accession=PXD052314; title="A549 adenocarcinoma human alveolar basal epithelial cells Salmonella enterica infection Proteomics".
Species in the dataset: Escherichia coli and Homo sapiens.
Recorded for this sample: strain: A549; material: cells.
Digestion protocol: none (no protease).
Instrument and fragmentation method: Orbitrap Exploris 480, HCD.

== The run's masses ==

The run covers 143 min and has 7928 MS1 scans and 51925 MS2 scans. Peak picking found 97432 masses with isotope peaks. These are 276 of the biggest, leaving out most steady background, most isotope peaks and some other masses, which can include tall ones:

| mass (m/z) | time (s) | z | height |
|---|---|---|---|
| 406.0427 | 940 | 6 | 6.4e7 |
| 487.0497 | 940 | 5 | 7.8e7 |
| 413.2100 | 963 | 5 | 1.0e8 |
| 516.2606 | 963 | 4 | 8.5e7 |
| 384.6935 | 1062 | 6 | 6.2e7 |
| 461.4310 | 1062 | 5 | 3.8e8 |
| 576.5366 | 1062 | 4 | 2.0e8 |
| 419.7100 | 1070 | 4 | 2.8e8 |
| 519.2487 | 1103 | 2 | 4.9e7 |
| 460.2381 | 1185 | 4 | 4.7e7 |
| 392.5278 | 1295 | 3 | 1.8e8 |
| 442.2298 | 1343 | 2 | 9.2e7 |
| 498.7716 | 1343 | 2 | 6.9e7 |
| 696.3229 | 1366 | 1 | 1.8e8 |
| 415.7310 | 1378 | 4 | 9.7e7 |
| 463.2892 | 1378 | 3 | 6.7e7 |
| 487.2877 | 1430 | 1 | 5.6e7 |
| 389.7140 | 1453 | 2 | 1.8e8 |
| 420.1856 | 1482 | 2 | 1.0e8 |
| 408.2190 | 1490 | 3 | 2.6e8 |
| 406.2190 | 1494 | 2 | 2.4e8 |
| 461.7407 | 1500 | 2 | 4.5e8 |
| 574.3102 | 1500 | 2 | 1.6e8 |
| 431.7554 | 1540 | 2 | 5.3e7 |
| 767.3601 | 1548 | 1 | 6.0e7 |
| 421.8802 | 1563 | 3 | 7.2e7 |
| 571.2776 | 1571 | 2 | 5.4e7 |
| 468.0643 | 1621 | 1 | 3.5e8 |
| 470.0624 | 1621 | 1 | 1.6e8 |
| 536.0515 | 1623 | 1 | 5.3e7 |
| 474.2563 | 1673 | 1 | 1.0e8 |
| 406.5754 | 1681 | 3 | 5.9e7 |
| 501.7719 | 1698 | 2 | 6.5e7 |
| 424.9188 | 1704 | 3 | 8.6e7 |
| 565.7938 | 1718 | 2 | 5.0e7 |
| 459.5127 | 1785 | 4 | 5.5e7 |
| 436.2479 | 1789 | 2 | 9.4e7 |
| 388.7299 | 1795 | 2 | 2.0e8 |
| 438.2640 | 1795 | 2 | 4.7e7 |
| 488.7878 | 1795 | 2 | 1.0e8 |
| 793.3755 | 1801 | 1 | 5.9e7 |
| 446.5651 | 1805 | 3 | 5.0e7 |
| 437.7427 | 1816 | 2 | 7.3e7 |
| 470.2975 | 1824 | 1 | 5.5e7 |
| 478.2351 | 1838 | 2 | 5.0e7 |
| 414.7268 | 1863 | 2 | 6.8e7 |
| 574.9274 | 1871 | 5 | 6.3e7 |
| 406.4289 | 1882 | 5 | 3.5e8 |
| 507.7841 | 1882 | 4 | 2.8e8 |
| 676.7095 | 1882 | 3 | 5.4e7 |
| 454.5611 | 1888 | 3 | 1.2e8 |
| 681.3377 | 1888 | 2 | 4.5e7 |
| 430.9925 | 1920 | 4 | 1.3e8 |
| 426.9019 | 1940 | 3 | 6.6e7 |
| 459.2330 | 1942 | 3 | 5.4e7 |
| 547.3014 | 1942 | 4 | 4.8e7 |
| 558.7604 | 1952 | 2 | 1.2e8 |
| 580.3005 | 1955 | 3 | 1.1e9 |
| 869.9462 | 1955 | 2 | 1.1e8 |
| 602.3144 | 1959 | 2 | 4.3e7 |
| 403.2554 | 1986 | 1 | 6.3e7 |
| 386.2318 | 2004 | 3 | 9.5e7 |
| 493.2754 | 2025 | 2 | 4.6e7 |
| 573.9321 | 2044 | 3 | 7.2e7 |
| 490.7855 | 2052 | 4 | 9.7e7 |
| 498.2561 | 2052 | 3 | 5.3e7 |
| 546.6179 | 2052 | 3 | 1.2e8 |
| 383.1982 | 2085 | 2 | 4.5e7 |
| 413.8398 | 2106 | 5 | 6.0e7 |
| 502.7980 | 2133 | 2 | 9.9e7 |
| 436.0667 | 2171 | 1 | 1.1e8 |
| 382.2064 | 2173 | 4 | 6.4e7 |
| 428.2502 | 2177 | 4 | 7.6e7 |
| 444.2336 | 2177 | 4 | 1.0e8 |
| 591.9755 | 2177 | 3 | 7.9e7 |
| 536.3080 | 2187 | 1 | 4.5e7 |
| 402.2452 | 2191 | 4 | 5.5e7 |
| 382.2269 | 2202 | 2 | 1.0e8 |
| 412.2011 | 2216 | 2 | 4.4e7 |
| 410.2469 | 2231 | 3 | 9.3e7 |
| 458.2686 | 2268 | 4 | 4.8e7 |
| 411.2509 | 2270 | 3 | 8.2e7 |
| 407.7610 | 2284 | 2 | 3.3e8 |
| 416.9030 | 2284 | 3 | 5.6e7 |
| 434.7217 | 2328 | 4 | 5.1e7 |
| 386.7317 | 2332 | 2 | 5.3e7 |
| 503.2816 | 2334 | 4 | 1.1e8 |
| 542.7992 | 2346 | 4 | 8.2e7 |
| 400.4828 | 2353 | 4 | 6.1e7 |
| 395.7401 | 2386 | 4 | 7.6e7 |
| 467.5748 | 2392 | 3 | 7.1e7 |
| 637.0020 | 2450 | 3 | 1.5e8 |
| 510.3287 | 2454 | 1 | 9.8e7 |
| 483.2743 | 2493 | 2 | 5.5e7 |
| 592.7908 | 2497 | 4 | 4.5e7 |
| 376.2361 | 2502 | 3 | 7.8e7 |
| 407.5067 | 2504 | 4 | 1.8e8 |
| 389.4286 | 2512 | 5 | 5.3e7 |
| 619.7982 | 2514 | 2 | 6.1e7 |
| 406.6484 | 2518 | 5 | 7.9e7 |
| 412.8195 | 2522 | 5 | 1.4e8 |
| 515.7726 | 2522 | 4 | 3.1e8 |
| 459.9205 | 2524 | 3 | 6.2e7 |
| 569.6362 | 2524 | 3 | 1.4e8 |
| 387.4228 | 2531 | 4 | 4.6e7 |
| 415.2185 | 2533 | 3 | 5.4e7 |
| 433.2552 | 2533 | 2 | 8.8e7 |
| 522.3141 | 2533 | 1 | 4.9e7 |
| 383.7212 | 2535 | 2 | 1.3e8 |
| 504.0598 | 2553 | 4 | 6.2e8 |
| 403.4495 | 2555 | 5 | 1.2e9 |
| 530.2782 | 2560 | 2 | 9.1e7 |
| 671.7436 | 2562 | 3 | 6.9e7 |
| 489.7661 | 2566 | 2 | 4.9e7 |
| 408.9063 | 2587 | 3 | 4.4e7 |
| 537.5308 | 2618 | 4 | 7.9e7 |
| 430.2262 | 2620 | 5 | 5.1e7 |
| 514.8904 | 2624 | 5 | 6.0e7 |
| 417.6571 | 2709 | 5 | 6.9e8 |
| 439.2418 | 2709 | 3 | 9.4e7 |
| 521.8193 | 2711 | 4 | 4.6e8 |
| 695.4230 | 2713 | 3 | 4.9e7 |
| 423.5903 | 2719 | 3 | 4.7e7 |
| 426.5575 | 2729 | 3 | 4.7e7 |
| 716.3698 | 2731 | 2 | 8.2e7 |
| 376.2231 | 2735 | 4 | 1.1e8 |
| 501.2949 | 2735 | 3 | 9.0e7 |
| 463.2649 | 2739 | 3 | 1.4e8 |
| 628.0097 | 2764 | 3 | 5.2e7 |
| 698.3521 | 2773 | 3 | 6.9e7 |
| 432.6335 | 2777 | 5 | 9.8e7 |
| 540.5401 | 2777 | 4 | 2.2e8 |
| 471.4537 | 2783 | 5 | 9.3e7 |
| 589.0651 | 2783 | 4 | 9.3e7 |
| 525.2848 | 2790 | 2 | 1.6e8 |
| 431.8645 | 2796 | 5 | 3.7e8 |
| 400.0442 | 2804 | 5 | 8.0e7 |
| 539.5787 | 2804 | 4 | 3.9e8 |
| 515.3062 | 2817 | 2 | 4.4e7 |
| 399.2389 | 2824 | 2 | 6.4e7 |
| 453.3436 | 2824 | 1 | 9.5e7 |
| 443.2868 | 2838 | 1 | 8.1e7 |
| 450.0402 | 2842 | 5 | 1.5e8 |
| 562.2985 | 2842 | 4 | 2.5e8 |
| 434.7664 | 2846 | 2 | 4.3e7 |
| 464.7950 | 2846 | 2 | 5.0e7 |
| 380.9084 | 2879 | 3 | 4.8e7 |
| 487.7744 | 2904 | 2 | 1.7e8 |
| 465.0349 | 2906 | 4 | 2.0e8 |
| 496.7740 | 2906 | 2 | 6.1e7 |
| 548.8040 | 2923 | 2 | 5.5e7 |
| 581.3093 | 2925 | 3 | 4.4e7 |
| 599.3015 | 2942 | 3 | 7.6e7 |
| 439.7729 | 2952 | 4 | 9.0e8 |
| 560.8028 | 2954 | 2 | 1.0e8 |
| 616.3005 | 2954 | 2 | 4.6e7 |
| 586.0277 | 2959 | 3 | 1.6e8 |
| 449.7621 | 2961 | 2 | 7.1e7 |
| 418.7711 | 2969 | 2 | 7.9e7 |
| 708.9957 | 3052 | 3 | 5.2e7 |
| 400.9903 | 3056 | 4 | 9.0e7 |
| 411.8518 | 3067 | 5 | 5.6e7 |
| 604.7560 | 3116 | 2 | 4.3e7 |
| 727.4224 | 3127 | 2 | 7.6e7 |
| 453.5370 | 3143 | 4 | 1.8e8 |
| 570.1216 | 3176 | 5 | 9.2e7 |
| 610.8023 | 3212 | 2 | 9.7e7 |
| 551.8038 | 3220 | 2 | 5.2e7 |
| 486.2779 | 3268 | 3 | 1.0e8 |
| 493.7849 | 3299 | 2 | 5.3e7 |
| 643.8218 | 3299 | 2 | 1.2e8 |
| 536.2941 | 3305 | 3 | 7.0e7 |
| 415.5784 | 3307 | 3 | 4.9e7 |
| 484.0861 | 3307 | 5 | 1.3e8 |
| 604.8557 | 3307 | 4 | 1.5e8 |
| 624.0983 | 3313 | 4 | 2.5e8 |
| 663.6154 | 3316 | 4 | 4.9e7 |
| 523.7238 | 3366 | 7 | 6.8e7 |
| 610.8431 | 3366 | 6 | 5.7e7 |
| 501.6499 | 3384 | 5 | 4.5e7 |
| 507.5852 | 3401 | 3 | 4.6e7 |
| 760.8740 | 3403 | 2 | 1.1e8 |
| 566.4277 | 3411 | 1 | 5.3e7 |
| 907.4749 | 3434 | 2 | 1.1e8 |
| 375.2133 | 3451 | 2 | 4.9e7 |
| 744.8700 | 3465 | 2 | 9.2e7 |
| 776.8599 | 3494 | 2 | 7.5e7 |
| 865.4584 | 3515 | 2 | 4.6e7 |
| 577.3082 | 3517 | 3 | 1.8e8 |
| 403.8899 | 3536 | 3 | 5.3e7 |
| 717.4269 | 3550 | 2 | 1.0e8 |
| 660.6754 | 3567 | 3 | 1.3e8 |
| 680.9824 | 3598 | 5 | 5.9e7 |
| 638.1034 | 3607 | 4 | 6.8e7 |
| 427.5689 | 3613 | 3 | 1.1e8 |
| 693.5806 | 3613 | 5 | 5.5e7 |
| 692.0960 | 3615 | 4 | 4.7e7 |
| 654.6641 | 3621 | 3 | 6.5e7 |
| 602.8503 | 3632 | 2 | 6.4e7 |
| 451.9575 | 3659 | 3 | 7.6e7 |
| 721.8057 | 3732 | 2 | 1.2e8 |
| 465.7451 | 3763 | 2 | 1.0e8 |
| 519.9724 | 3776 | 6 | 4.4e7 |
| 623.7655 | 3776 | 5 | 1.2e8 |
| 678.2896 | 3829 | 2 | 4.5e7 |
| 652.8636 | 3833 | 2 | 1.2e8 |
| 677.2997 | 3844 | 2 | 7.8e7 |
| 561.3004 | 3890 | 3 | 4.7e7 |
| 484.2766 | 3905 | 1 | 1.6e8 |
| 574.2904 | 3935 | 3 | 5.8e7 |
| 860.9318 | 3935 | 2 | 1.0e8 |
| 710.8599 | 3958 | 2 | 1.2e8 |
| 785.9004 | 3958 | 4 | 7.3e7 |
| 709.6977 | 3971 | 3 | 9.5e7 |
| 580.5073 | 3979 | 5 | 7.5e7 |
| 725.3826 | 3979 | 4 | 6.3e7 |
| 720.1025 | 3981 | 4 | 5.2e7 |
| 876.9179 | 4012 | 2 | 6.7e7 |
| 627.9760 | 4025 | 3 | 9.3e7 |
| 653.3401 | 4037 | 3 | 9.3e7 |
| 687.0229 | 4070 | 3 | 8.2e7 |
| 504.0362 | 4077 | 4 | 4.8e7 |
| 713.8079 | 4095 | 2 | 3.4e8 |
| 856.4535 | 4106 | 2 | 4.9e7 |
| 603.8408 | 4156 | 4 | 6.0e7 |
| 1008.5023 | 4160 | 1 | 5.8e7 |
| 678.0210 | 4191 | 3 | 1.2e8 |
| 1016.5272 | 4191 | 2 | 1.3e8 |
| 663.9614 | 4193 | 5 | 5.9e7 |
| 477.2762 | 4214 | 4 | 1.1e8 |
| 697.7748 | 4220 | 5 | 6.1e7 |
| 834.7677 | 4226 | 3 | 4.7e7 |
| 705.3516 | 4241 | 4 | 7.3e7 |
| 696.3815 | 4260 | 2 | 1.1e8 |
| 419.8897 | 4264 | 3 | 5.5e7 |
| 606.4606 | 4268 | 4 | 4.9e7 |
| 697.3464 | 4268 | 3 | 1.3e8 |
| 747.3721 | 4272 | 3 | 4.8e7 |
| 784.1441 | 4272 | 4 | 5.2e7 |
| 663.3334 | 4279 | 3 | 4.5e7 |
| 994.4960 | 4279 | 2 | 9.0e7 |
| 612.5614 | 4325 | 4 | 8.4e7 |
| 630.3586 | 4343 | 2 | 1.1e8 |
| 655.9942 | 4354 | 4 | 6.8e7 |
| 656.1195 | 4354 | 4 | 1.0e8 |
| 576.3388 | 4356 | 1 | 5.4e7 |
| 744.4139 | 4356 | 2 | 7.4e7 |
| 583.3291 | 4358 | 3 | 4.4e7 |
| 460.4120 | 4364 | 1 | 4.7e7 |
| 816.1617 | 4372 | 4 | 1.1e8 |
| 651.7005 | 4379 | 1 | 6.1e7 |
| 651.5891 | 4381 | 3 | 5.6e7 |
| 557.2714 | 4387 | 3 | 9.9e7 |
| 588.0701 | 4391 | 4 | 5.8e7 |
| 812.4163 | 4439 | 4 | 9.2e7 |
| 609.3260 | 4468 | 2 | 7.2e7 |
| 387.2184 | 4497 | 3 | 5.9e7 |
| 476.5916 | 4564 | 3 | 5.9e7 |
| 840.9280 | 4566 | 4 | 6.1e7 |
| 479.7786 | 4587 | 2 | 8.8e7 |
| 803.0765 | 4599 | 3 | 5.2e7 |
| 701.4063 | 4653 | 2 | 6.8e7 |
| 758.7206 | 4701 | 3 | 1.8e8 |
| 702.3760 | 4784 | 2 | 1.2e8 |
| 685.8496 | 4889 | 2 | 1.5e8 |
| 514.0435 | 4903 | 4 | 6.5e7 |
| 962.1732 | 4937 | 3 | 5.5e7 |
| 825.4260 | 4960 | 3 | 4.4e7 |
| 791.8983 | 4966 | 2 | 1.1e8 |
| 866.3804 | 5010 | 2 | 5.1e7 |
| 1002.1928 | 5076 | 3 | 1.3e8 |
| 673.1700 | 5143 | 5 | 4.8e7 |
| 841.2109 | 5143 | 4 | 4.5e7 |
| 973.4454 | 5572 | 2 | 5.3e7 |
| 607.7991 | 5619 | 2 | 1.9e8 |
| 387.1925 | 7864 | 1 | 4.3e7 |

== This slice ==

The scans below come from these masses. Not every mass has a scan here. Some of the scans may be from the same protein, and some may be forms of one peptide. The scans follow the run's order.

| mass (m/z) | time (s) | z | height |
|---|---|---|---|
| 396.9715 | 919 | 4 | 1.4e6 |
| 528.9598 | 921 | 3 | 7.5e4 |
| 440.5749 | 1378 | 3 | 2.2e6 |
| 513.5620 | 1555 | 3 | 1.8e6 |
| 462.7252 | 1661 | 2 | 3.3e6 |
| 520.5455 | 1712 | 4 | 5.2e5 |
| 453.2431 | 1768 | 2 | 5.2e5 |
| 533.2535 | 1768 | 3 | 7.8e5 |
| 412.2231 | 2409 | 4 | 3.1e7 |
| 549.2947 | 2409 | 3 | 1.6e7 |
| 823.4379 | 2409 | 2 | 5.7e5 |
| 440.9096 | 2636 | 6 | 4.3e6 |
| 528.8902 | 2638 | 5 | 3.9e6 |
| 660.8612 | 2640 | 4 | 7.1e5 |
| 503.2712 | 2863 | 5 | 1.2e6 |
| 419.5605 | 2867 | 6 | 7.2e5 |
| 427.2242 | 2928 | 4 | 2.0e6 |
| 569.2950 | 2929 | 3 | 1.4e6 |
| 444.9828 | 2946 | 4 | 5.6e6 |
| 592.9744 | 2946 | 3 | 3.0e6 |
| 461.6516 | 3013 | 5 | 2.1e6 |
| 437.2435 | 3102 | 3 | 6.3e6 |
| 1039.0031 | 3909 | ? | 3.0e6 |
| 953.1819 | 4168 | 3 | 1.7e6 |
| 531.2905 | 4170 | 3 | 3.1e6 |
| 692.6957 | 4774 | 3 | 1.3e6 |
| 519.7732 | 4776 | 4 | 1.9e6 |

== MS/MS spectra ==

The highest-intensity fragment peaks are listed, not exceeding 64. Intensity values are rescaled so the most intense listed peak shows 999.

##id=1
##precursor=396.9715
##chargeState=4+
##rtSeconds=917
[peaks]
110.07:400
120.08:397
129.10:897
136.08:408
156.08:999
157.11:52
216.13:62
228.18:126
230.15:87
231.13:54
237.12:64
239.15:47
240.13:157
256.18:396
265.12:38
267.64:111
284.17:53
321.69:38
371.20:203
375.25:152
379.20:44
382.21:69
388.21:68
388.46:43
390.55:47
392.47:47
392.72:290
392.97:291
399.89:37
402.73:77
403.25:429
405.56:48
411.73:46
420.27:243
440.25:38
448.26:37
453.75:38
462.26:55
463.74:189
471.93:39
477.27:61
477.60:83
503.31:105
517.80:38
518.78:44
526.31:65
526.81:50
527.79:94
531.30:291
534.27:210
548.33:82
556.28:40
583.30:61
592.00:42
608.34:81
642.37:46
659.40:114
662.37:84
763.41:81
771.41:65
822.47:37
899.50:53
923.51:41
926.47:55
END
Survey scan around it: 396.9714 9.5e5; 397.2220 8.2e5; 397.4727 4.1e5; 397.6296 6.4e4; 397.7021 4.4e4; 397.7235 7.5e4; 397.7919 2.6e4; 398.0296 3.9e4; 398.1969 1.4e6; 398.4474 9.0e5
Call: RVFQKYTKYSKH - secure, 99%
Peak identities:
156.08 → y1
403.25 → b3
136.08 → immonium Y
110.07 → immonium H
120.08 → b2-NH3²⁺
256.18 → b2
531.30 → b4
392.97 → prec-NH3⁴⁺ isotope
392.72 → prec-NH3⁴⁺
534.27 → y4
371.20 → y3
463.74 → y7²⁺
375.25 → a3
228.18 → a2
659.40 → b5
267.64 → y4²⁺
503.31 → a4
527.79 → y8²⁺
230.15 → internal TK
662.37 → y5
477.60 → b11³⁺ isotope
763.41 → y6
402.73 → b6-H2O²⁺
382.21 → y6²⁺
237.12 → internal YT-CO
216.13 → internal SK
477.27 → b11³⁺
583.30 → y9-NH3²⁺
926.47 → y7
462.26 → b7²⁺
284.17 → y2
405.56 → b9³⁺
239.15 → b2-NH3
392.47 → prec-H2O⁴⁺
411.73 → b6²⁺
642.37 → b5-NH3
518.78 → y8-H2O²⁺
379.20 → internal KYS
923.51 → b7
556.28 → internal YTKY
517.80 → b8-NH3²⁺
321.69 → b5-NH3²⁺
453.75 → b7-NH3²⁺
265.12 → internal YT
822.47 → b6

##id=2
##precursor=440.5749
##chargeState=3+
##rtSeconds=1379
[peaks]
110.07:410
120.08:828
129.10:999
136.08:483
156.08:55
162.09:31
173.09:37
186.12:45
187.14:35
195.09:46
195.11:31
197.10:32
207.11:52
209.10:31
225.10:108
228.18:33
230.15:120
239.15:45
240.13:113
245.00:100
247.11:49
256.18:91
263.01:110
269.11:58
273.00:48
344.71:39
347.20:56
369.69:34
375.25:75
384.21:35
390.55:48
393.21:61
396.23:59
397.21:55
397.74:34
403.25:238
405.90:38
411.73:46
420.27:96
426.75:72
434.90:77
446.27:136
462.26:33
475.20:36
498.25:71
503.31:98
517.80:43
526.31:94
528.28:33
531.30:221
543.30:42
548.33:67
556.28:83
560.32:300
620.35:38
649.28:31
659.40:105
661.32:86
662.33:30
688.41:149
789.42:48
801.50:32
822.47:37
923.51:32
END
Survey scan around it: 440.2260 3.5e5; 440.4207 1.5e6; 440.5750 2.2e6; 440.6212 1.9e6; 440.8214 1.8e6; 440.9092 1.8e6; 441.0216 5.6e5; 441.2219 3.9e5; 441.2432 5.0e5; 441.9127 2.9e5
Compared with scan 1, the neutral mass is about 265.15 Da lighter. The peaks in common include scan 1's b2, b3, b4, b5, b6, b6²⁺, b7 and b7²⁺. Shifted by that mass: scan 1's y4 to 269.11 (y2 here), y5 to 397.21 (y3 here), y6 to 498.25 (y4 here), y7 to 661.32 (y5 here).
Call: RVFQKYTKYS - secure, 99%
Peak identities:
120.08 → b2-NH3²⁺
136.08 → immonium Y
403.25 → b3
531.30 → b4
230.15 → internal TK
659.40 → b5
503.31 → a4
526.31 → b8²⁺
256.18 → b2
661.32 → y5
556.28 → internal YTKY
434.90 → prec-NH3³⁺
375.25 → a3
498.25 → y4
393.21 → internal KYT
269.11 → y2
397.21 → y3
789.42 → y6
411.73 → b6²⁺
239.15 → b2-NH3
517.80 → b8-NH3²⁺
822.47 → b6
228.18 → a2
462.26 → b7²⁺
923.51 → b7
Another precursor seems to contribute: FSHGTHEYHAETIKNVRTA, charge 5, m/z 440.42; its peaks: y3 347.20, y4 446.27, y5 560.32, y6 688.41, y7 801.50

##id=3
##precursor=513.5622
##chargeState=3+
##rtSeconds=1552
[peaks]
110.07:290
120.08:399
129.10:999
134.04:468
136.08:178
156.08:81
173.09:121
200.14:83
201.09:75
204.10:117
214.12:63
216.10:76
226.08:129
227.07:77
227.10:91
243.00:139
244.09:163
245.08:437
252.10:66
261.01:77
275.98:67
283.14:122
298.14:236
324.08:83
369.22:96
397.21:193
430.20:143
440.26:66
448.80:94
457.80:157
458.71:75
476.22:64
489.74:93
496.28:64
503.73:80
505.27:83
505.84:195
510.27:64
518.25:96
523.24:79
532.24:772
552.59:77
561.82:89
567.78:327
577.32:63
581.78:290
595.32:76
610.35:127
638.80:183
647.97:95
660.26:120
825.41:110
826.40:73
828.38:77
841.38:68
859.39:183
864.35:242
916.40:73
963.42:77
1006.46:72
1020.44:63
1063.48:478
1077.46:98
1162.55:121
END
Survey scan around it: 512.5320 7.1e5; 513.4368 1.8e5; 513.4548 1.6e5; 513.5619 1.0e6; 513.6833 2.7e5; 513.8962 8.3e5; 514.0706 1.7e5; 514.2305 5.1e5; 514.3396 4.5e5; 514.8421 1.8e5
Call: AKGDRSEDFGVNED - secure, 98%
Peak identities:
532.24 → b10²⁺
1063.48 → b10
134.04 → y1
245.08 → y2-H2O
120.08 → b3-H2O²⁺
581.78 → b11²⁺
859.39 → b8
638.80 → b12²⁺
430.20 → b8²⁺
1162.55 → b11
200.14 → b2
503.73 → b9²⁺
523.24 → b10-H2O²⁺
1006.46 → b9
841.38 → b8-H2O

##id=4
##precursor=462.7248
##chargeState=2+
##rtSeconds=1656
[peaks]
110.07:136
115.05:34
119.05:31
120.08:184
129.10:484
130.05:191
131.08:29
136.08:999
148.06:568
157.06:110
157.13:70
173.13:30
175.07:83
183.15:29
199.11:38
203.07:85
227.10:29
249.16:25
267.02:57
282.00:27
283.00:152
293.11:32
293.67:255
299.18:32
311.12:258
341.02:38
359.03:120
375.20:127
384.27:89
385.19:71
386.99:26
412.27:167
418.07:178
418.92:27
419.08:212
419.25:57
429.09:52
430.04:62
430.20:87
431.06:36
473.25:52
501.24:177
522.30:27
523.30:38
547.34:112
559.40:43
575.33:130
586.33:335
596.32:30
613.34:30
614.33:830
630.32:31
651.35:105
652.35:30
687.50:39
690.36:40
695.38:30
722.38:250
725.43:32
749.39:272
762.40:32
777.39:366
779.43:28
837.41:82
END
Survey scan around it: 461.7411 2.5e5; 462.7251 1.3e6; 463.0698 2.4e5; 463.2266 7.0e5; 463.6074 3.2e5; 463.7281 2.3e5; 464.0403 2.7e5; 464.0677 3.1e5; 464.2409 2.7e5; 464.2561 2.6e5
Call: SDARALYE - secure, 99%
Peak identities:
136.08 → immonium Y
614.33 → b6
148.06 → y1
777.39 → b7
586.33 → a6
749.39 → a7
311.12 → y2
722.38 → y6
130.05 → y1-H2O
501.24 → b5
412.27 → internal ARAL
430.20 → b4
203.07 → b2
175.07 → a2
837.41 → y7
473.25 → a5
299.18 → internal ARA
293.11 → y2-H2O
596.32 → b6-H2O

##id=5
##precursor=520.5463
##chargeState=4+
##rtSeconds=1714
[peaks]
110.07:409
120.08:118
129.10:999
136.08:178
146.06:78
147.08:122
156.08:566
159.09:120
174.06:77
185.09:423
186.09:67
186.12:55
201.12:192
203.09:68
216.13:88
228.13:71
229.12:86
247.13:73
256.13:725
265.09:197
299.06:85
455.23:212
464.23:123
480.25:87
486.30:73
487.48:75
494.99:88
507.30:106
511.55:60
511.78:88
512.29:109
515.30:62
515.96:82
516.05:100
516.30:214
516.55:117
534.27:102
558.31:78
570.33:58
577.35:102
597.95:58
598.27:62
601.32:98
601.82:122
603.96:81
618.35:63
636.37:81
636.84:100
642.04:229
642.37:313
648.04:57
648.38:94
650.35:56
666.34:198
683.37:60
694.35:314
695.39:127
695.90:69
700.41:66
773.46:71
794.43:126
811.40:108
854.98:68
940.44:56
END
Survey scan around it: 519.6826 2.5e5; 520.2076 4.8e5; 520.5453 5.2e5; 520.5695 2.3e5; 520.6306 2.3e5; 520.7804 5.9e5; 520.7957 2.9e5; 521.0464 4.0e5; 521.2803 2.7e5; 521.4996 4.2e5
Call: PQLRRVFQKYTKYSKH - outside chance, 35%
Peak identities:
156.08 → y1
110.07 → immonium H
642.37 → b15³⁺ isotope
642.04 → b15³⁺
136.08 → immonium Y
120.08 → immonium F
534.27 → y4
577.35 → b9²⁺
480.25 → internal TKYS
773.46 → b12²⁺
854.98 → b13²⁺
700.41 → b11-H2O²⁺
570.33 → b13³⁺

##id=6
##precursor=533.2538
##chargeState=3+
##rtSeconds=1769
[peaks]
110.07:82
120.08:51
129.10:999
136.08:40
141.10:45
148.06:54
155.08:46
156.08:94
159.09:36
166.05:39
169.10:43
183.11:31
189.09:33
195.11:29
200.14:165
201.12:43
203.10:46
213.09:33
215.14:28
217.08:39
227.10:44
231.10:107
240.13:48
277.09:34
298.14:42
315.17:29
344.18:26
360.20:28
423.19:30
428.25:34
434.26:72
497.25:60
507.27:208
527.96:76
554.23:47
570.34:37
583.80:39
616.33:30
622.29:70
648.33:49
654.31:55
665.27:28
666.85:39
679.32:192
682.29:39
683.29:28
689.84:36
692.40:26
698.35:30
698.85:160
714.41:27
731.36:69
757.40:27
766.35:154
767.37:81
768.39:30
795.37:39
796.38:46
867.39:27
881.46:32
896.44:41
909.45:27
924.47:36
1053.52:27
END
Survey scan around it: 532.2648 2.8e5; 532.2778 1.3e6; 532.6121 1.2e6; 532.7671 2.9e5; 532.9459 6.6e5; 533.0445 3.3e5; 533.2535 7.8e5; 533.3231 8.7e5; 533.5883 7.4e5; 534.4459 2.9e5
Call: AKDITSDTSGDFRNA - secure, 99%
Peak identities:
507.27 → y4
679.32 → y6
200.14 → b2
766.35 → y7
622.29 → y5
731.36 → b7
120.08 → immonium F
298.14 → b3-NH3
428.25 → b4
183.11 → b2-NH3
616.33 → b6
315.17 → b3
360.20 → y3
867.39 → y8

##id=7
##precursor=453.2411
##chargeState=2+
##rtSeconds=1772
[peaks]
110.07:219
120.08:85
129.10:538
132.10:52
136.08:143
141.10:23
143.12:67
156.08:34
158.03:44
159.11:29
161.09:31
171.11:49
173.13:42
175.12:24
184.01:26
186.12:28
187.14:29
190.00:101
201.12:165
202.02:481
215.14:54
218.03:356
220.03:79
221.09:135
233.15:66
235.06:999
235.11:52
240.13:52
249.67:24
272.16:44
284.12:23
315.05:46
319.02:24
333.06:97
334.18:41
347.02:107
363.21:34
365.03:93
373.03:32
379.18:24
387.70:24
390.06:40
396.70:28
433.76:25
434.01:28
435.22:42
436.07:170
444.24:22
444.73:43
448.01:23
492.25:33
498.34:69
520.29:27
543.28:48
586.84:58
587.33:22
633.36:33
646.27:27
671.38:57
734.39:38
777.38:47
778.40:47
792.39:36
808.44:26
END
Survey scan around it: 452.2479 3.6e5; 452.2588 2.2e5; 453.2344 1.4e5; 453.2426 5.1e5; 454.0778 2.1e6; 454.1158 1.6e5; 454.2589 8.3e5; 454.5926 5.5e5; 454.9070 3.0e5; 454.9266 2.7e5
Call: KGDIEKCL - probable, 90%
Peak identities:
671.38 → b6
132.10 → y1
235.11 → y2
543.28 → b5
777.38 → y7
444.73 → prec-NH3²⁺
363.21 → y3
492.25 → y4
186.12 → b2
379.18 → b7-NH3²⁺
387.70 → b7²⁺
284.12 → b3-NH3
587.33 → y5-H2O
444.24 → prec-H2O²⁺

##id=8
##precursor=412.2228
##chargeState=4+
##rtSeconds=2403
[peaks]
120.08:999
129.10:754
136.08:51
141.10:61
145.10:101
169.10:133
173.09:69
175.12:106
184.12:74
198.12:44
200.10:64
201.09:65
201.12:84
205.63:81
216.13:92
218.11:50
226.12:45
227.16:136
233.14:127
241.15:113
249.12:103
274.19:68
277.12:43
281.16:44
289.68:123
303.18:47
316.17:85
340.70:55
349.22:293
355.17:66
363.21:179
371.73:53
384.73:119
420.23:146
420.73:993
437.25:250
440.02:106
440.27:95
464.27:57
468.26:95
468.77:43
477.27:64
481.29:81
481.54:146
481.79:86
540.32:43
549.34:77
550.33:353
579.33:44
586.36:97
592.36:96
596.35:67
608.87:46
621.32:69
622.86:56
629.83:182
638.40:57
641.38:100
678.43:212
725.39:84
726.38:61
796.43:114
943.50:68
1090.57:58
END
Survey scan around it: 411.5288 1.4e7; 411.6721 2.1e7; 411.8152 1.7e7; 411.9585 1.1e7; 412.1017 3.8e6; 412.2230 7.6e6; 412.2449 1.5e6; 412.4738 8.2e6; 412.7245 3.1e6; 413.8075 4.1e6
Call: ATSKPAFFAEKLHQA - secure, 99%
Peak identities:
120.08 → immonium F
629.83 → y11²⁺
796.43 → y7
145.10 → a2
468.26 → y4
316.17 → internal PAF
725.39 → y6
173.09 → b2
621.32 → y11-NH3²⁺
943.50 → y8
596.35 → y5
355.17 → y3
201.09 → y2-NH3
200.10 → y2-H2O
1090.57 → y9
218.11 → y2
226.12 → y4-NH3²⁺
579.33 → y5-NH3

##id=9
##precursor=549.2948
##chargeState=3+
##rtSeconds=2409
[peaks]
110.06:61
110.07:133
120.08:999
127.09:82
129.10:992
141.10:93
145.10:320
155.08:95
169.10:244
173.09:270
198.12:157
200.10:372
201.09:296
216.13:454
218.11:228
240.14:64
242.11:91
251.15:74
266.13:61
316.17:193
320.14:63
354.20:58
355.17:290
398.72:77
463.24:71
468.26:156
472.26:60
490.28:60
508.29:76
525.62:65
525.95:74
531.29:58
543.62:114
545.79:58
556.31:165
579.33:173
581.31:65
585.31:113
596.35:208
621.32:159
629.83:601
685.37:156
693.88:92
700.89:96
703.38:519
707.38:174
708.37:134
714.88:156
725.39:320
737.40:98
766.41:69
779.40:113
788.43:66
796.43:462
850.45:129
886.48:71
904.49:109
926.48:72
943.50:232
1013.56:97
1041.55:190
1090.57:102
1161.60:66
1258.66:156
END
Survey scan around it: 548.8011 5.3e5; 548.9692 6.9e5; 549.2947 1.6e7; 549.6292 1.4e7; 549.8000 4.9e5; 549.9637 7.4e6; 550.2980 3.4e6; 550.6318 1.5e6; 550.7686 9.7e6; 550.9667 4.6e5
Same neutral mass as scan 8, at another charge and at about the same time. Recurring here: that scan's y3, y4, y5, y6, y7, y8, y9 and y11²⁺.
Call: ATSKPAFFAEKLHQA - secure, 99%
Peak identities:
120.08 → immonium F
629.83 → y11²⁺
703.38 → b7
796.43 → y7
216.13 → internal SK
200.10 → y2-H2O
725.39 → y6
145.10 → a2
201.09 → y2-NH3
355.17 → y3
173.09 → b2
169.10 → internal PA
943.50 → y8
218.11 → y2
596.35 → y5
316.17 → internal PAF
707.38 → y6-H2O
579.33 → y5-NH3
556.31 → b6
621.32 → y11-NH3²⁺
198.12 → internal SK-H2O
685.37 → b7-H2O
1258.66 → y11
714.88 → b13²⁺
468.26 → y4
708.37 → y6-NH3
110.07 → immonium H
850.45 → b8
543.62 → prec-NH3³⁺
779.40 → y7-NH3
1090.57 → y9
737.40 → y13²⁺
155.08 → b2-H2O
141.10 → internal PA-CO
693.88 → y12²⁺
242.11 → b3-H2O
398.72 → y7²⁺
508.29 → internal EKLH
525.95 → y14³⁺ isotope
251.15 → internal LH
926.48 → y8-NH3
1161.60 → y10
581.31 → y10²⁺
525.62 → y14³⁺
266.13 → internal HQ
472.26 → y8²⁺
354.20 → y6-H2O²⁺
545.79 → y9²⁺

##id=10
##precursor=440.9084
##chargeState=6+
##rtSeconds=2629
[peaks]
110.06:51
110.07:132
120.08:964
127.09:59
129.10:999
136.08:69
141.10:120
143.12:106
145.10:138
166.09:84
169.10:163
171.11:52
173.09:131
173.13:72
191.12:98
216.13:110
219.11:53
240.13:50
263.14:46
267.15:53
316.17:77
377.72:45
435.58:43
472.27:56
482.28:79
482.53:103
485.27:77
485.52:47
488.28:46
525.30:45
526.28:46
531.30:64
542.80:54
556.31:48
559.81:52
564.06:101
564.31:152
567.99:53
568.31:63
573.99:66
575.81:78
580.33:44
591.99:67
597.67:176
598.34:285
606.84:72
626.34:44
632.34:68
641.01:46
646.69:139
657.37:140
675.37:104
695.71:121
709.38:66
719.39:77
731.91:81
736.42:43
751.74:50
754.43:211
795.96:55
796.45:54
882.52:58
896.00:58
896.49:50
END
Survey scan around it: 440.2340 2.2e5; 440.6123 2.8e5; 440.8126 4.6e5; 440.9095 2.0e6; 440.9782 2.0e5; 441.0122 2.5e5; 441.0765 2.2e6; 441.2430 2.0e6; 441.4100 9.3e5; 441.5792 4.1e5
Relative to scan 9, this peptide measures about 994.54 Da heavier. The peaks in common include scan 9's b2 and b6. Shifted by that mass, divided by the ion's charge: that scan's y7²⁺ to 896.00 (y16²⁺ here).
Call: ATSKPAFFAEKLHQAMKGVGTRHK - secure, 99%
Peak identities:
129.10 → y1-H2O
120.08 → immonium F
598.34 → y5
754.43 → y7
597.67 → y16³⁺
169.10 → internal PA
646.69 → y17³⁺
145.10 → a2
110.07 → immonium H
173.09 → b2
695.71 → y18³⁺
141.10 → internal PA-CO
216.13 → internal SK
675.37 → y12²⁺
191.12 → internal AF-CO
731.91 → y13²⁺
719.39 → y19³⁺
316.17 → internal PAF
485.27 → b5
606.84 → y11²⁺
573.99 → y15³⁺
896.00 → y16²⁺
882.52 → y8
795.96 → y14²⁺
542.80 → y10²⁺
219.11 → internal AF
267.15 → y2-NH3
751.74 → y20³⁺
556.31 → b6
488.28 → y13³⁺
377.72 → y7²⁺
580.33 → y5-H2O
736.42 → y7-H2O

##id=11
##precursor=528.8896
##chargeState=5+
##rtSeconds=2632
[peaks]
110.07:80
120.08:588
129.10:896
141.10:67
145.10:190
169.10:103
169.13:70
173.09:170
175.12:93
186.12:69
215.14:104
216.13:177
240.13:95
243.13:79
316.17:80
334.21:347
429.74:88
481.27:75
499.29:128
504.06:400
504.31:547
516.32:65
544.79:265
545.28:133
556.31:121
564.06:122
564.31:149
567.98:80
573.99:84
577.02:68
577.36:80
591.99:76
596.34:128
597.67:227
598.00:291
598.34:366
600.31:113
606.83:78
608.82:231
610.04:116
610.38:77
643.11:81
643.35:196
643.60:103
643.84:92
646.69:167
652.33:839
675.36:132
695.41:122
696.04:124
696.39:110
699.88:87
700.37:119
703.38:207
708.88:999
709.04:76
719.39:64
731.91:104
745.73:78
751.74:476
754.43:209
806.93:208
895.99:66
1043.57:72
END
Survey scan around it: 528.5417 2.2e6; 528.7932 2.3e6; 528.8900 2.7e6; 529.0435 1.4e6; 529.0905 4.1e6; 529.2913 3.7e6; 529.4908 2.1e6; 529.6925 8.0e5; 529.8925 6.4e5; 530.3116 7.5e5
Same neutral mass as scan 10, in a different charge state and at about the same time. Shared peaks include that scan's y12²⁺, y13²⁺, y15³⁺, y16²⁺, y16³⁺, y17³⁺, y19³⁺ and y20³⁺.
Call: ATSKPAFFAEKLHQAMKGVGTRHK - secure, 99%
Peak identities:
129.10 → y1-H2O
120.08 → immonium F
751.74 → y20³⁺
598.34 → y5
598.00 → y16³⁺ isotope
597.67 → y16³⁺
754.43 → y7
703.38 → b7
145.10 → a2
173.09 → b2
646.69 → y17³⁺
675.36 → y12²⁺
556.31 → b6
731.91 → y13²⁺
573.99 → y15³⁺
316.17 → internal PAF
110.07 → immonium H
606.83 → y11²⁺
895.99 → y16²⁺
719.39 → y19³⁺

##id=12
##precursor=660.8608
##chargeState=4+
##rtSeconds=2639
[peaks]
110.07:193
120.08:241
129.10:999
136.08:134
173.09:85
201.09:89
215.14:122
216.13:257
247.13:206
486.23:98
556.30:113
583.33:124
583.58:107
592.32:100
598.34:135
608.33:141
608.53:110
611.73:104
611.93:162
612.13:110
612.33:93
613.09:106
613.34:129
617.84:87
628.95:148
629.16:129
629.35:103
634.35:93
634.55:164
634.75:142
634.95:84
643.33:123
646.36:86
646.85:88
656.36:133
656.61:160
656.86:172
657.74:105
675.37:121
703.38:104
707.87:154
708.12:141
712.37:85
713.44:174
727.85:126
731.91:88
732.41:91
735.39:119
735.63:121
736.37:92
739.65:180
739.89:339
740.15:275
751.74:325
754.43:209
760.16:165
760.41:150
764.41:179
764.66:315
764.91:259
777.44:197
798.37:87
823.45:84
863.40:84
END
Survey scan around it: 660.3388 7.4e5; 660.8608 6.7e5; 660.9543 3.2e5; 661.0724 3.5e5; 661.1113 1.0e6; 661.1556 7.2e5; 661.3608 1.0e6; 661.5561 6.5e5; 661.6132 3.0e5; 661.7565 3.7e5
The same neutral mass as scan 11, in a different charge state and at about the same time. The peaks in common include that scan's b2, b7, y5, y7, y12²⁺, y13²⁺ and y20³⁺.
Call: ATSKPAFFAEKLHQAMKGVGTRHK - probable, 90%
Peak identities:
129.10 → y1-H2O
751.74 → y20³⁺
120.08 → immonium F
754.43 → y7
110.07 → immonium H
656.86 → prec-NH3⁴⁺ isotope
656.61 → prec-NH3⁴⁺
598.34 → y5
656.36 → prec-H2O⁴⁺
675.37 → y12²⁺
703.38 → b7
732.41 → y13²⁺ isotope
731.91 → y13²⁺
617.84 → y22⁴⁺
646.36 → b12²⁺
173.09 → b2
823.45 → y22³⁺

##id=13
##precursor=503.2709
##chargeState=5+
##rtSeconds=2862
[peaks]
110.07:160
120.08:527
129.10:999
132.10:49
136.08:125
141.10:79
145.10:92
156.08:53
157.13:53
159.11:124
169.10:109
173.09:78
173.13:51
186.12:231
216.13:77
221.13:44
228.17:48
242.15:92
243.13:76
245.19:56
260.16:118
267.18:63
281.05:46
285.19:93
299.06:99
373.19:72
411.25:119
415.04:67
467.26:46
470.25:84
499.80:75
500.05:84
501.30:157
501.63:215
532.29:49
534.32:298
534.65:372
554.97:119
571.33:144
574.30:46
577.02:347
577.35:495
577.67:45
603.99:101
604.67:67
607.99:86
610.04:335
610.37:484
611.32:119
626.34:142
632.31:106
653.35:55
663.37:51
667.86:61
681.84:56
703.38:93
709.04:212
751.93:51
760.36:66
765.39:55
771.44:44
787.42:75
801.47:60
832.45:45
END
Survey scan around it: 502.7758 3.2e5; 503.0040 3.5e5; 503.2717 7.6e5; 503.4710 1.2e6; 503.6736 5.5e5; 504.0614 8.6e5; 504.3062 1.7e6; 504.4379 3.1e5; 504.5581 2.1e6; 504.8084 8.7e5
Against scan 10, this peptide measures about 128.09 Da lighter. Shared peaks include that scan's b2. Shifted by that mass, divided by the ion's charge: that scan's y5 to 470.25 (y4 here), y7 to 626.34 (y6 here), y12²⁺ to 611.32 (y11²⁺ here), y13²⁺ to 667.86 (y12²⁺ here), y16³⁺ to 554.97 (y15³⁺ here).
Call: ATSKPAFFAEKLHQAMKGVGTRH - probable, 90%
Peak identities:
120.08 → immonium F
709.04 → y19³⁺
110.07 → immonium H
626.34 → y6
554.97 → y15³⁺
611.32 → y11²⁺
603.99 → y16³⁺
285.19 → internal KGV
703.38 → b7
145.10 → a2
470.25 → y4
173.09 → b2
787.42 → y14-H2O²⁺
667.86 → y12²⁺
156.08 → y1
467.26 → b5-H2O

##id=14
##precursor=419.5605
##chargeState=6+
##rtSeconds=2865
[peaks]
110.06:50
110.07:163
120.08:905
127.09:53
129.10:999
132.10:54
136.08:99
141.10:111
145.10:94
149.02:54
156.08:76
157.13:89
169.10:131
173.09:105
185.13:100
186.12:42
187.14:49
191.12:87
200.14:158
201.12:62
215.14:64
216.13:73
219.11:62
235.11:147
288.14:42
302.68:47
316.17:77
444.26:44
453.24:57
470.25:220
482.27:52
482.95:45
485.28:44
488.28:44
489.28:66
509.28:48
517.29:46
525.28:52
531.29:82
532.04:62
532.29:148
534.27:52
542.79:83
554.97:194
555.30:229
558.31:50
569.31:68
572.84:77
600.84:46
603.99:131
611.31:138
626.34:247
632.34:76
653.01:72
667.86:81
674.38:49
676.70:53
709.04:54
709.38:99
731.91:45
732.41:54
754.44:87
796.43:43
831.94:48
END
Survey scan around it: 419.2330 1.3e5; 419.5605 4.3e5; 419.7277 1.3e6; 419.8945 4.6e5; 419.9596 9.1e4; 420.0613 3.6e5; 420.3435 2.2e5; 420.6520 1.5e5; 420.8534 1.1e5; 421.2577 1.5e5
The same neutral mass as scan 13, at another charge and at about the same time. Recurring here: scan 13's b2, y1, y4, y6, y12²⁺, y15³⁺, y16³⁺ and y19³⁺.
Call: ATSKPAFFAEKLHQAMKGVGTRH - secure, 99%
Peak identities:
120.08 → immonium F
626.34 → y6
555.30 → y15³⁺ isotope
470.25 → y4
554.97 → y15³⁺
110.07 → immonium H
603.99 → y16³⁺
169.10 → internal PA
141.10 → internal PA-CO
173.09 → b2
709.38 → y19³⁺ isotope
145.10 → a2
191.12 → internal AF-CO
754.44 → y7
542.79 → y10²⁺
531.29 → y14³⁺
667.86 → y12²⁺
316.17 → internal PAF
156.08 → y1
216.13 → internal SK
653.01 → y17³⁺
219.11 → internal AF
732.41 → y13²⁺ isotope
709.04 → y19³⁺
676.70 → y18³⁺
534.27 → y10-NH3²⁺
831.94 → y15²⁺
731.91 → y13²⁺
444.26 → internal KPAF
485.28 → b5
488.28 → y13³⁺
796.43 → y14²⁺
186.12 → internal KG

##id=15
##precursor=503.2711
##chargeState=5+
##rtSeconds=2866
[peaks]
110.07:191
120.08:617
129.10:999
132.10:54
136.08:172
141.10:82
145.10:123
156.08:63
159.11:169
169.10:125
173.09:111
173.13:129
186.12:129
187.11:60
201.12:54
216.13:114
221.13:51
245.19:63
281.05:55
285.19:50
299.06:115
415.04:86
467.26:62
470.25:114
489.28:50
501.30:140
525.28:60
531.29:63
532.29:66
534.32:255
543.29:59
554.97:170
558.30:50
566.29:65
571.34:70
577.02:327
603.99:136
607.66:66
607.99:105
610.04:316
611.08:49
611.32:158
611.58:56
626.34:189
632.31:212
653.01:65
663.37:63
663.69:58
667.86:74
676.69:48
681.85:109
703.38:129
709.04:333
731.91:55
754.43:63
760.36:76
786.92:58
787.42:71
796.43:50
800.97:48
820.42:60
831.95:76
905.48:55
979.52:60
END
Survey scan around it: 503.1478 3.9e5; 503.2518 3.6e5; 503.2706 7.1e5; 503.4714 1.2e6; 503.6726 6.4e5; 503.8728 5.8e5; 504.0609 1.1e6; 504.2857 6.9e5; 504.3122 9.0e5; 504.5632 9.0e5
The same neutral mass as scan 14, in a different charge state and at about the same time. The peaks in common include scan 14's y14²⁺, y14³⁺, y15²⁺, y15³⁺, y16³⁺, y17³⁺, y18³⁺ and y19³⁺.
Call: ATSKPAFFAEKLHQAMKGVGTRH - secure, 99%
Peak identities:
120.08 → immonium F
709.04 → y19³⁺
110.07 → immonium H
626.34 → y6
554.97 → y15³⁺
611.32 → y11²⁺
603.99 → y16³⁺
703.38 → b7
145.10 → a2
470.25 → y4
173.09 → b2
831.95 → y15²⁺
667.86 → y12²⁺
787.42 → y14-H2O²⁺
653.01 → y17³⁺
531.29 → y14³⁺
754.43 → y7
156.08 → y1
467.26 → b5-H2O
543.29 → b15³⁺
905.48 → y16²⁺
731.91 → y13²⁺
796.43 → y14²⁺
285.19 → internal KGV
676.69 → y18³⁺

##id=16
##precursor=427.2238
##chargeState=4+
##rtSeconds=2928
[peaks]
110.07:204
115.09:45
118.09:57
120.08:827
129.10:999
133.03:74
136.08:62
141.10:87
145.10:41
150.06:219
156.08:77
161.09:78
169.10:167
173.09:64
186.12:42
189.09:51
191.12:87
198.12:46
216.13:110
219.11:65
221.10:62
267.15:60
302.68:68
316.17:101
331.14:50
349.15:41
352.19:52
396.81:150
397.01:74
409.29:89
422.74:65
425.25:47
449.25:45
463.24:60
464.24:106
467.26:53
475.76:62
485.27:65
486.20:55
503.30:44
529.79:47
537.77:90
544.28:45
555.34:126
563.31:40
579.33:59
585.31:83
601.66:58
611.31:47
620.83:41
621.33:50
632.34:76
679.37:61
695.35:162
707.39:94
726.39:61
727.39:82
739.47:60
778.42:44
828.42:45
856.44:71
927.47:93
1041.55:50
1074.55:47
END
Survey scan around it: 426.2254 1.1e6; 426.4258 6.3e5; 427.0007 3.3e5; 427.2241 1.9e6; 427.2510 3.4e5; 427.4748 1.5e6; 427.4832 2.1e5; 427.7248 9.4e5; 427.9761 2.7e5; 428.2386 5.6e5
Call: TSKPAFFAEKLHQAM - secure, 99%
Peak identities:
120.08 → immonium F
150.06 → y1
110.07 → immonium H
695.35 → y12²⁺
464.24 → y8²⁺
316.17 → internal PAF
927.47 → y8
537.77 → y9²⁺
727.39 → y6
161.09 → a2
632.34 → b6
856.44 → y7
485.27 → b5
221.10 → y2
679.37 → b12²⁺
467.26 → b5-H2O
189.09 → b2
331.14 → y3-H2O
1074.55 → y9
611.31 → y10²⁺
349.15 → y3

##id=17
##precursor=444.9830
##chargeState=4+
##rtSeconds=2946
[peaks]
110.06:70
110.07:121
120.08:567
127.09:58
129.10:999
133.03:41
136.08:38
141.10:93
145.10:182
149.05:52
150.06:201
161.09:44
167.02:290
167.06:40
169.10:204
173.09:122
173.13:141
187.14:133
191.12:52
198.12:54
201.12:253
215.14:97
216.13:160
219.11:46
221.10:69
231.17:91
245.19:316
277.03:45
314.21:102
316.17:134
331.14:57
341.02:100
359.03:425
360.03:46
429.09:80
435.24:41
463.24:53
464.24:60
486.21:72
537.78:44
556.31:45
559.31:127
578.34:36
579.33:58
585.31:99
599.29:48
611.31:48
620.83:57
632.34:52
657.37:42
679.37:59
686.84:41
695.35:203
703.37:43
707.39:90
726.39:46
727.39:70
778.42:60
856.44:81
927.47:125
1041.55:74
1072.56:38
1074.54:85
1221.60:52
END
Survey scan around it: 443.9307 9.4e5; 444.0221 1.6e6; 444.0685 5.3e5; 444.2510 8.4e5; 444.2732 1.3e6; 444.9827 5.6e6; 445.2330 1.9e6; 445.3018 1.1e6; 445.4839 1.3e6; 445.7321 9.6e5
Compared with scan 16, the neutral mass is about 71.04 Da heavier. Shared peaks include scan 16's y6, y7, y8, y8²⁺, y9, y9²⁺, y10²⁺ and y12²⁺. Shifted by that mass: scan 16's b5 to 556.31 (b6 here), b6 to 703.37 (b7 here).
Call: ATSKPAFFAEKLHQAM - secure, 99%
Peak identities:
120.08 → immonium F
695.35 → y12²⁺
150.06 → y1
145.10 → a2
316.17 → internal PAF
927.47 → y8
173.09 → b2
110.07 → immonium H
1074.54 → y9
856.44 → y7
486.21 → y4
727.39 → y6
221.10 → y2
464.24 → y8²⁺
331.14 → y3-H2O
463.24 → internal PAFF
1221.60 → y10
611.31 → y10²⁺
599.29 → y5
556.31 → b6
537.78 → y9²⁺
703.37 → b7
686.84 → y12-NH3²⁺

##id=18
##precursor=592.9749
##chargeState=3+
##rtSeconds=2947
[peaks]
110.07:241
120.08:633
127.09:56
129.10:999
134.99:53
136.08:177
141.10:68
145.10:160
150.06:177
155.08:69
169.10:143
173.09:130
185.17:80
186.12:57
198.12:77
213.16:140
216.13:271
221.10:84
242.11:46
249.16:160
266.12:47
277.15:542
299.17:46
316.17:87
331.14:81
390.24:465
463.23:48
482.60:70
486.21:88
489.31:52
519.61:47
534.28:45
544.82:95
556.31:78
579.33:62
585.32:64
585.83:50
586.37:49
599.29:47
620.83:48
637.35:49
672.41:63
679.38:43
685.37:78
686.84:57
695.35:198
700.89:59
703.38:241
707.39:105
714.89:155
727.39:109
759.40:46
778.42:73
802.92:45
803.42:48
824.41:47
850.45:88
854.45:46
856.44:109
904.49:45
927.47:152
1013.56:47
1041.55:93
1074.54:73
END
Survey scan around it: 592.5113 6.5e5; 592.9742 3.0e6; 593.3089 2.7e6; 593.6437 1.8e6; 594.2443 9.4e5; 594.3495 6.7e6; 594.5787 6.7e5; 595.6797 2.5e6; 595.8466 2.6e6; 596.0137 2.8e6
The same neutral mass as scan 17, in a different charge state and at about the same time. The peaks in common include that scan's y2, y4, y5, y6, y7, y8, y9 and y12²⁺.
Call: ATSKPAFFAEKLHQAM - secure, 99%
Peak identities:
120.08 → immonium F
110.07 → immonium H
703.38 → b7
695.35 → y12²⁺
150.06 → y1
145.10 → a2
714.89 → b13²⁺
927.47 → y8
173.09 → b2
856.44 → y7
727.39 → y6
486.21 → y4
850.45 → b8
316.17 → internal PAF
221.10 → y2
331.14 → y3-H2O
556.31 → b6
685.37 → b7-H2O
1074.54 → y9
155.08 → b2-H2O
686.84 → y12-NH3²⁺
637.35 → b12-H2O²⁺
803.42 → y14²⁺ isotope
463.23 → internal PAFF
599.29 → y5
242.11 → b3-H2O
759.40 → y13²⁺
802.92 → y14²⁺

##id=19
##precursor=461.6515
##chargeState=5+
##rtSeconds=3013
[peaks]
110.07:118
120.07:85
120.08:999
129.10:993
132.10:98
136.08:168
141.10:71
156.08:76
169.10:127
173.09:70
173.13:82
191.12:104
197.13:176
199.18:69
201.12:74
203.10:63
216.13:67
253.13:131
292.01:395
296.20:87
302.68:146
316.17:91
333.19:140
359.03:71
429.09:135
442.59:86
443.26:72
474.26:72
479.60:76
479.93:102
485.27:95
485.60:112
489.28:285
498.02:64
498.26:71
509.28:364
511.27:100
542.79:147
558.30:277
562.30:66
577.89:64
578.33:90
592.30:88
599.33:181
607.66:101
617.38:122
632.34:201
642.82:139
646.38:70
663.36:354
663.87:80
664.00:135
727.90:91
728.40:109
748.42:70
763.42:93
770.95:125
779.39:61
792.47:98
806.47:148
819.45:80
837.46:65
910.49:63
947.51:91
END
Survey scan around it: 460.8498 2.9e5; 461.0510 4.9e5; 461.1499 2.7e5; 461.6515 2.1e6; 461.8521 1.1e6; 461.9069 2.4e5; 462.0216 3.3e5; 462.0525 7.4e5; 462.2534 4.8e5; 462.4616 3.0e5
Compared with scan 16, this peptide measures about 598.36 Da heavier. Shared peaks include that scan's b5 and b6. Moved by the same mass, divided by the ion's charge: scan 16's y1 to 748.42 (y7 here), y2 to 819.45 (y8 here), y3 to 947.51 (y9 here), y8²⁺ to 763.42 (y14²⁺ here), y10²⁺ to 910.49 (y16²⁺ here).
Call: TSKPAFFAEKLHQAMKGVGTR - secure, 99%
Peak identities:
120.08 → immonium F
509.28 → y14³⁺
663.36 → y18³⁺
489.28 → y5
558.30 → y15³⁺
632.34 → b6
599.33 → y11²⁺
542.79 → y10²⁺
333.19 → y3
169.10 → internal PA
617.38 → y6
110.07 → immonium H
485.60 → y13³⁺
728.40 → y13²⁺ isotope
485.27 → b5
763.42 → y14²⁺
947.51 → y9
316.17 → y3-NH3
727.90 → y13²⁺
442.59 → y12³⁺
819.45 → y8
474.26 → y9²⁺
141.10 → internal PA-CO
748.42 → y7
216.13 → internal SK
910.49 → y16²⁺

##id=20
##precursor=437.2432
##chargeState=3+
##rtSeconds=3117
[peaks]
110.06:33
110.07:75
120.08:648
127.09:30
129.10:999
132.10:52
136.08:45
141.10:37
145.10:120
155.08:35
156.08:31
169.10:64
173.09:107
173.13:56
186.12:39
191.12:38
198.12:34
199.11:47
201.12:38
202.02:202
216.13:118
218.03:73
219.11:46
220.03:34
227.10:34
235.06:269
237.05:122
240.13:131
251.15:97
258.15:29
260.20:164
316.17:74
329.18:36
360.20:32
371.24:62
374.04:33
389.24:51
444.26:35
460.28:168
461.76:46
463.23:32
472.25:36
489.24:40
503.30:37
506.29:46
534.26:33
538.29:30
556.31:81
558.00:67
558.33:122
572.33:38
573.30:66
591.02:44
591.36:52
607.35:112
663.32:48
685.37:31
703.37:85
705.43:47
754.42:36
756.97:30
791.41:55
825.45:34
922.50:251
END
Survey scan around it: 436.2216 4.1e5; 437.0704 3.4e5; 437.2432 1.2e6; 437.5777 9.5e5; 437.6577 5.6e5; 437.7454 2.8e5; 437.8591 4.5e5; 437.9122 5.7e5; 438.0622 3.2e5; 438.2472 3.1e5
Against scan 8, the neutral mass is about 336.15 Da lighter. Shared peaks include scan 8's b2. Shifted by that mass: scan 8's y4 to 132.10 (y1 here), y5 to 260.20 (y2 here), y6 to 389.24 (y3 here), y7 to 460.28 (y4 here), y8 to 607.35 (y5 here).
Call: ATSKPAFFAEKL - secure, 99%
Peak identities:
120.08 → immonium F
922.50 → y8
460.28 → y4
260.20 → y2
145.10 → a2
607.35 → y5
173.09 → b2
703.37 → b7
556.31 → b6
316.17 → internal PAF
132.10 → y1
389.24 → y3
663.32 → internal PAFFAE
461.76 → y8²⁺
754.42 → y6
329.18 → internal AEK
155.08 → b2-H2O
444.26 → internal KPAF
825.45 → y7
685.37 → b7-H2O

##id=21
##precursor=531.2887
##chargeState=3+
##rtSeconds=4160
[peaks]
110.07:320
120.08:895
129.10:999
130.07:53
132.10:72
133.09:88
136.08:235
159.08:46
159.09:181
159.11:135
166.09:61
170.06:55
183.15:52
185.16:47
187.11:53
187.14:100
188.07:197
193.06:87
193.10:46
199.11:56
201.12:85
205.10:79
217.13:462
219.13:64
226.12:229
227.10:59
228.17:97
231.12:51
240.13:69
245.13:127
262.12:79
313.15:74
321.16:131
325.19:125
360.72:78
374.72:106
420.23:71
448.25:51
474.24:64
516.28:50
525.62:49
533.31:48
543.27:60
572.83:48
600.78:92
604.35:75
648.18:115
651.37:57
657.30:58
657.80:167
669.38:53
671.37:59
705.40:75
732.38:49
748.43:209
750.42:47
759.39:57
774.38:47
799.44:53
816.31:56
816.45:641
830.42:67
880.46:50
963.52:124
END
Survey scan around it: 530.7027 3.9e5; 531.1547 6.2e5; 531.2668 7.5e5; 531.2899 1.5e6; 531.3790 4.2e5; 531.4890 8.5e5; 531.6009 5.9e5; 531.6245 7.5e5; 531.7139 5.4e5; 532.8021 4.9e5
Call: KGDIEKCLTAIVKCA - probable, 90%
Peak identities:
321.16 → y3
193.06 → y2
604.35 → y6
705.40 → y7
420.23 → y4
543.27 → b5
671.37 → b6
199.11 → b4-NH3²⁺
516.28 → y5-NH3
525.62 → prec-NH3³⁺
732.38 → y14²⁺
533.31 → y5
774.38 → b7

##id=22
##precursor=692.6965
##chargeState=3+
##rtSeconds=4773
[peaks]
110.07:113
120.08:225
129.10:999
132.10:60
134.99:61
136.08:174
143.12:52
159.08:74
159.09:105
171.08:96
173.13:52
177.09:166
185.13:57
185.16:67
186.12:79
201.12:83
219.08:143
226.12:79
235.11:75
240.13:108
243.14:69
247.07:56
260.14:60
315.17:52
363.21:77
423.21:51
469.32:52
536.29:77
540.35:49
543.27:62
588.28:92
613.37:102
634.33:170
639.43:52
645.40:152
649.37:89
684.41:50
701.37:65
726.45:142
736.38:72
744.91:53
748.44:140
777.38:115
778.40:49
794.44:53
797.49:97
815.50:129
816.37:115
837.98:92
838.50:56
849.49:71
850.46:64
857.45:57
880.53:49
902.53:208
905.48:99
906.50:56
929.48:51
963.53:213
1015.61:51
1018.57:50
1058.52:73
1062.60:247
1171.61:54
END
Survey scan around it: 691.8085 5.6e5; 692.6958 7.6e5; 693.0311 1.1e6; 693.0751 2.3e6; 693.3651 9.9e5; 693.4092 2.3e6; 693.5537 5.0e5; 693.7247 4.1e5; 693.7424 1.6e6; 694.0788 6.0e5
Against scan 7, this peptide measures about 1170.60 Da heavier. Recurring here: scan 7's y1, y2, y3 and y7.
Call: DMNKVLDLELKGDIEKCL - secure, 99%
Peak identities:
219.08 → a2
777.38 → y7
905.48 → y8
588.28 → b5
363.21 → y3
235.11 → y2
1058.52 → b9
736.38 → b13²⁺
849.49 → y15-H2O²⁺
701.37 → b6
132.10 → y1
857.45 → b15²⁺
906.50 → y16-H2O²⁺
247.07 → b2
1171.61 → b10
744.91 → y13²⁺
794.44 → y14²⁺
929.48 → b8
1018.57 → y9
Another precursor seems to contribute: MKYILVTGGVISGIGKGIIAS, charge 3, m/z 693.08; its peaks: y2 177.09, b2 260.14, b3 423.21, b4 536.29, y7 645.40, b6 748.44, y9 815.50, y10 902.53, b9 963.53, y11 1015.61, b10 1062.60

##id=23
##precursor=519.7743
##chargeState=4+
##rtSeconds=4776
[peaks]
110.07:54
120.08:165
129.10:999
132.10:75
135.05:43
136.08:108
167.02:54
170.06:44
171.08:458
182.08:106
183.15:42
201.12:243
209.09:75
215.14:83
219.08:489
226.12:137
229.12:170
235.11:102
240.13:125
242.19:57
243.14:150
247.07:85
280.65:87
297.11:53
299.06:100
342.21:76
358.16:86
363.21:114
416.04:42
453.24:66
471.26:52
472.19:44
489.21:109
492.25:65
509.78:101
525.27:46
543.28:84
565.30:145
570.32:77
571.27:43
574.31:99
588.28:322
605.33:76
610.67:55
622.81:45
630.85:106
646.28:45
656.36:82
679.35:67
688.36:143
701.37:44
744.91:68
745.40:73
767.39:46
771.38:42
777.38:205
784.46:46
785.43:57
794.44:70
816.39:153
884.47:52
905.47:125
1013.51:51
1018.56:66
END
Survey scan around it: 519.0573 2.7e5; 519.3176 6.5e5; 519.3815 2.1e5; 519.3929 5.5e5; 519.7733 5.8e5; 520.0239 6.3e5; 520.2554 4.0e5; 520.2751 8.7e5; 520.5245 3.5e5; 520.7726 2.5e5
The same neutral mass as scan 22, in a different charge state and at about the same time. The peaks in common include scan 22's y1, y2, y3, y7, y8, y9, y13²⁺ and y14²⁺.
Call: DMNKVLDLELKGDIEKCL - secure, 99%
Peak identities:
219.08 → a2
588.28 → b5
201.12 → internal LD-CO
777.38 → y7
229.12 → internal LD
816.39 → b7
243.14 → internal NK
565.30 → y10-H2O²⁺
688.36 → y12²⁺
905.47 → y8
363.21 → y3
489.21 → b4
630.85 → y11²⁺
235.11 → y2
509.78 → y9²⁺
574.31 → y10²⁺
358.16 → internal DLE
247.07 → b2
342.21 → internal NKV
605.33 → y5
132.10 → y1
794.44 → y14²⁺
744.91 → y13²⁺
679.35 → y12-H2O²⁺
1018.56 → y9
453.24 → y8²⁺
492.25 → y4
785.43 → y14-H2O²⁺
242.19 → internal LK
610.67 → y16³⁺
472.19 → b4-NH3
701.37 → b6

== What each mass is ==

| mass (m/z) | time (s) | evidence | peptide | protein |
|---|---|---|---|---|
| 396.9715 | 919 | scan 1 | RVFQKYTKYSKH | ANXA1 |
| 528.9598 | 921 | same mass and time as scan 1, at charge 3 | RVFQKYTKYSKH | ANXA1 |
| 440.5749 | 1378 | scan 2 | RVFQKYTKYS | ANXA1 |
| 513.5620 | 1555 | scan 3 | AKGDRSEDFGVNED | ANXA1 |
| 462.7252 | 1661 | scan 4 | SDARALYE | ANXA1 |
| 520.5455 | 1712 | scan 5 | PQLRRVFQKYTKYSKH (only a guess) | ANXA1, if the peptide is right |
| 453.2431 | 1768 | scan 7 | KGDIEKCL | ANXA1 |
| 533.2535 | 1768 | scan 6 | AKDITSDTSGDFRNA | ANXA1 |
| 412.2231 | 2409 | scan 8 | ATSKPAFFAEKLHQA | ANXA1 |
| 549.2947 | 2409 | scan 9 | ATSKPAFFAEKLHQA | ANXA1 |
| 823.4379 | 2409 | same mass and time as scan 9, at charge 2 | ATSKPAFFAEKLHQA | ANXA1 |
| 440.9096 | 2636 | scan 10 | ATSKPAFFAEKLHQAMKGVGTRHK | ANXA1 |
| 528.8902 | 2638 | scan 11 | ATSKPAFFAEKLHQAMKGVGTRHK | ANXA1 |
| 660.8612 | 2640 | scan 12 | ATSKPAFFAEKLHQAMKGVGTRHK | ANXA1 |
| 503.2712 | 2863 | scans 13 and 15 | ATSKPAFFAEKLHQAMKGVGTRH | ANXA1 |
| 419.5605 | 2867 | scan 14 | ATSKPAFFAEKLHQAMKGVGTRH | ANXA1 |
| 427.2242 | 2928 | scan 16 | TSKPAFFAEKLHQAM | ANXA1 |
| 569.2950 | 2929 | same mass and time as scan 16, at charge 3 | TSKPAFFAEKLHQAM | ANXA1 |
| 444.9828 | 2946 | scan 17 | ATSKPAFFAEKLHQAM | ANXA1 |
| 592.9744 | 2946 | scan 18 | ATSKPAFFAEKLHQAM | ANXA1 |
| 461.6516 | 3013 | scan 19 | TSKPAFFAEKLHQAMKGVGTR | ANXA1 |
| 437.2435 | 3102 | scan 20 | ATSKPAFFAEKL | ANXA1 |
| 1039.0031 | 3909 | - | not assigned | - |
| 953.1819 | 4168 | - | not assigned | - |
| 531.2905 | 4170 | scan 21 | KGDIEKCLTAIVKCA | ANXA1 |
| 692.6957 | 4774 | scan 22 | DMNKVLDLELKGDIEKCL | ANXA1 |
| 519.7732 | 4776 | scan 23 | DMNKVLDLELKGDIEKCL | ANXA1 |

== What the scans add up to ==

- Scans 1, 2, 3, 4, 6, 7, 8, 9, 10, 11, 12, 13, 14, 15, 16, 17, 18, 19, 20, 21, 22 and 23: 15 peptides of Annexin A1 (ANXA1, P04083). These scans cover residues 165-179, 184-197, 201-208 and 235-294 of its 346 residues. Scan 5 may belong here too.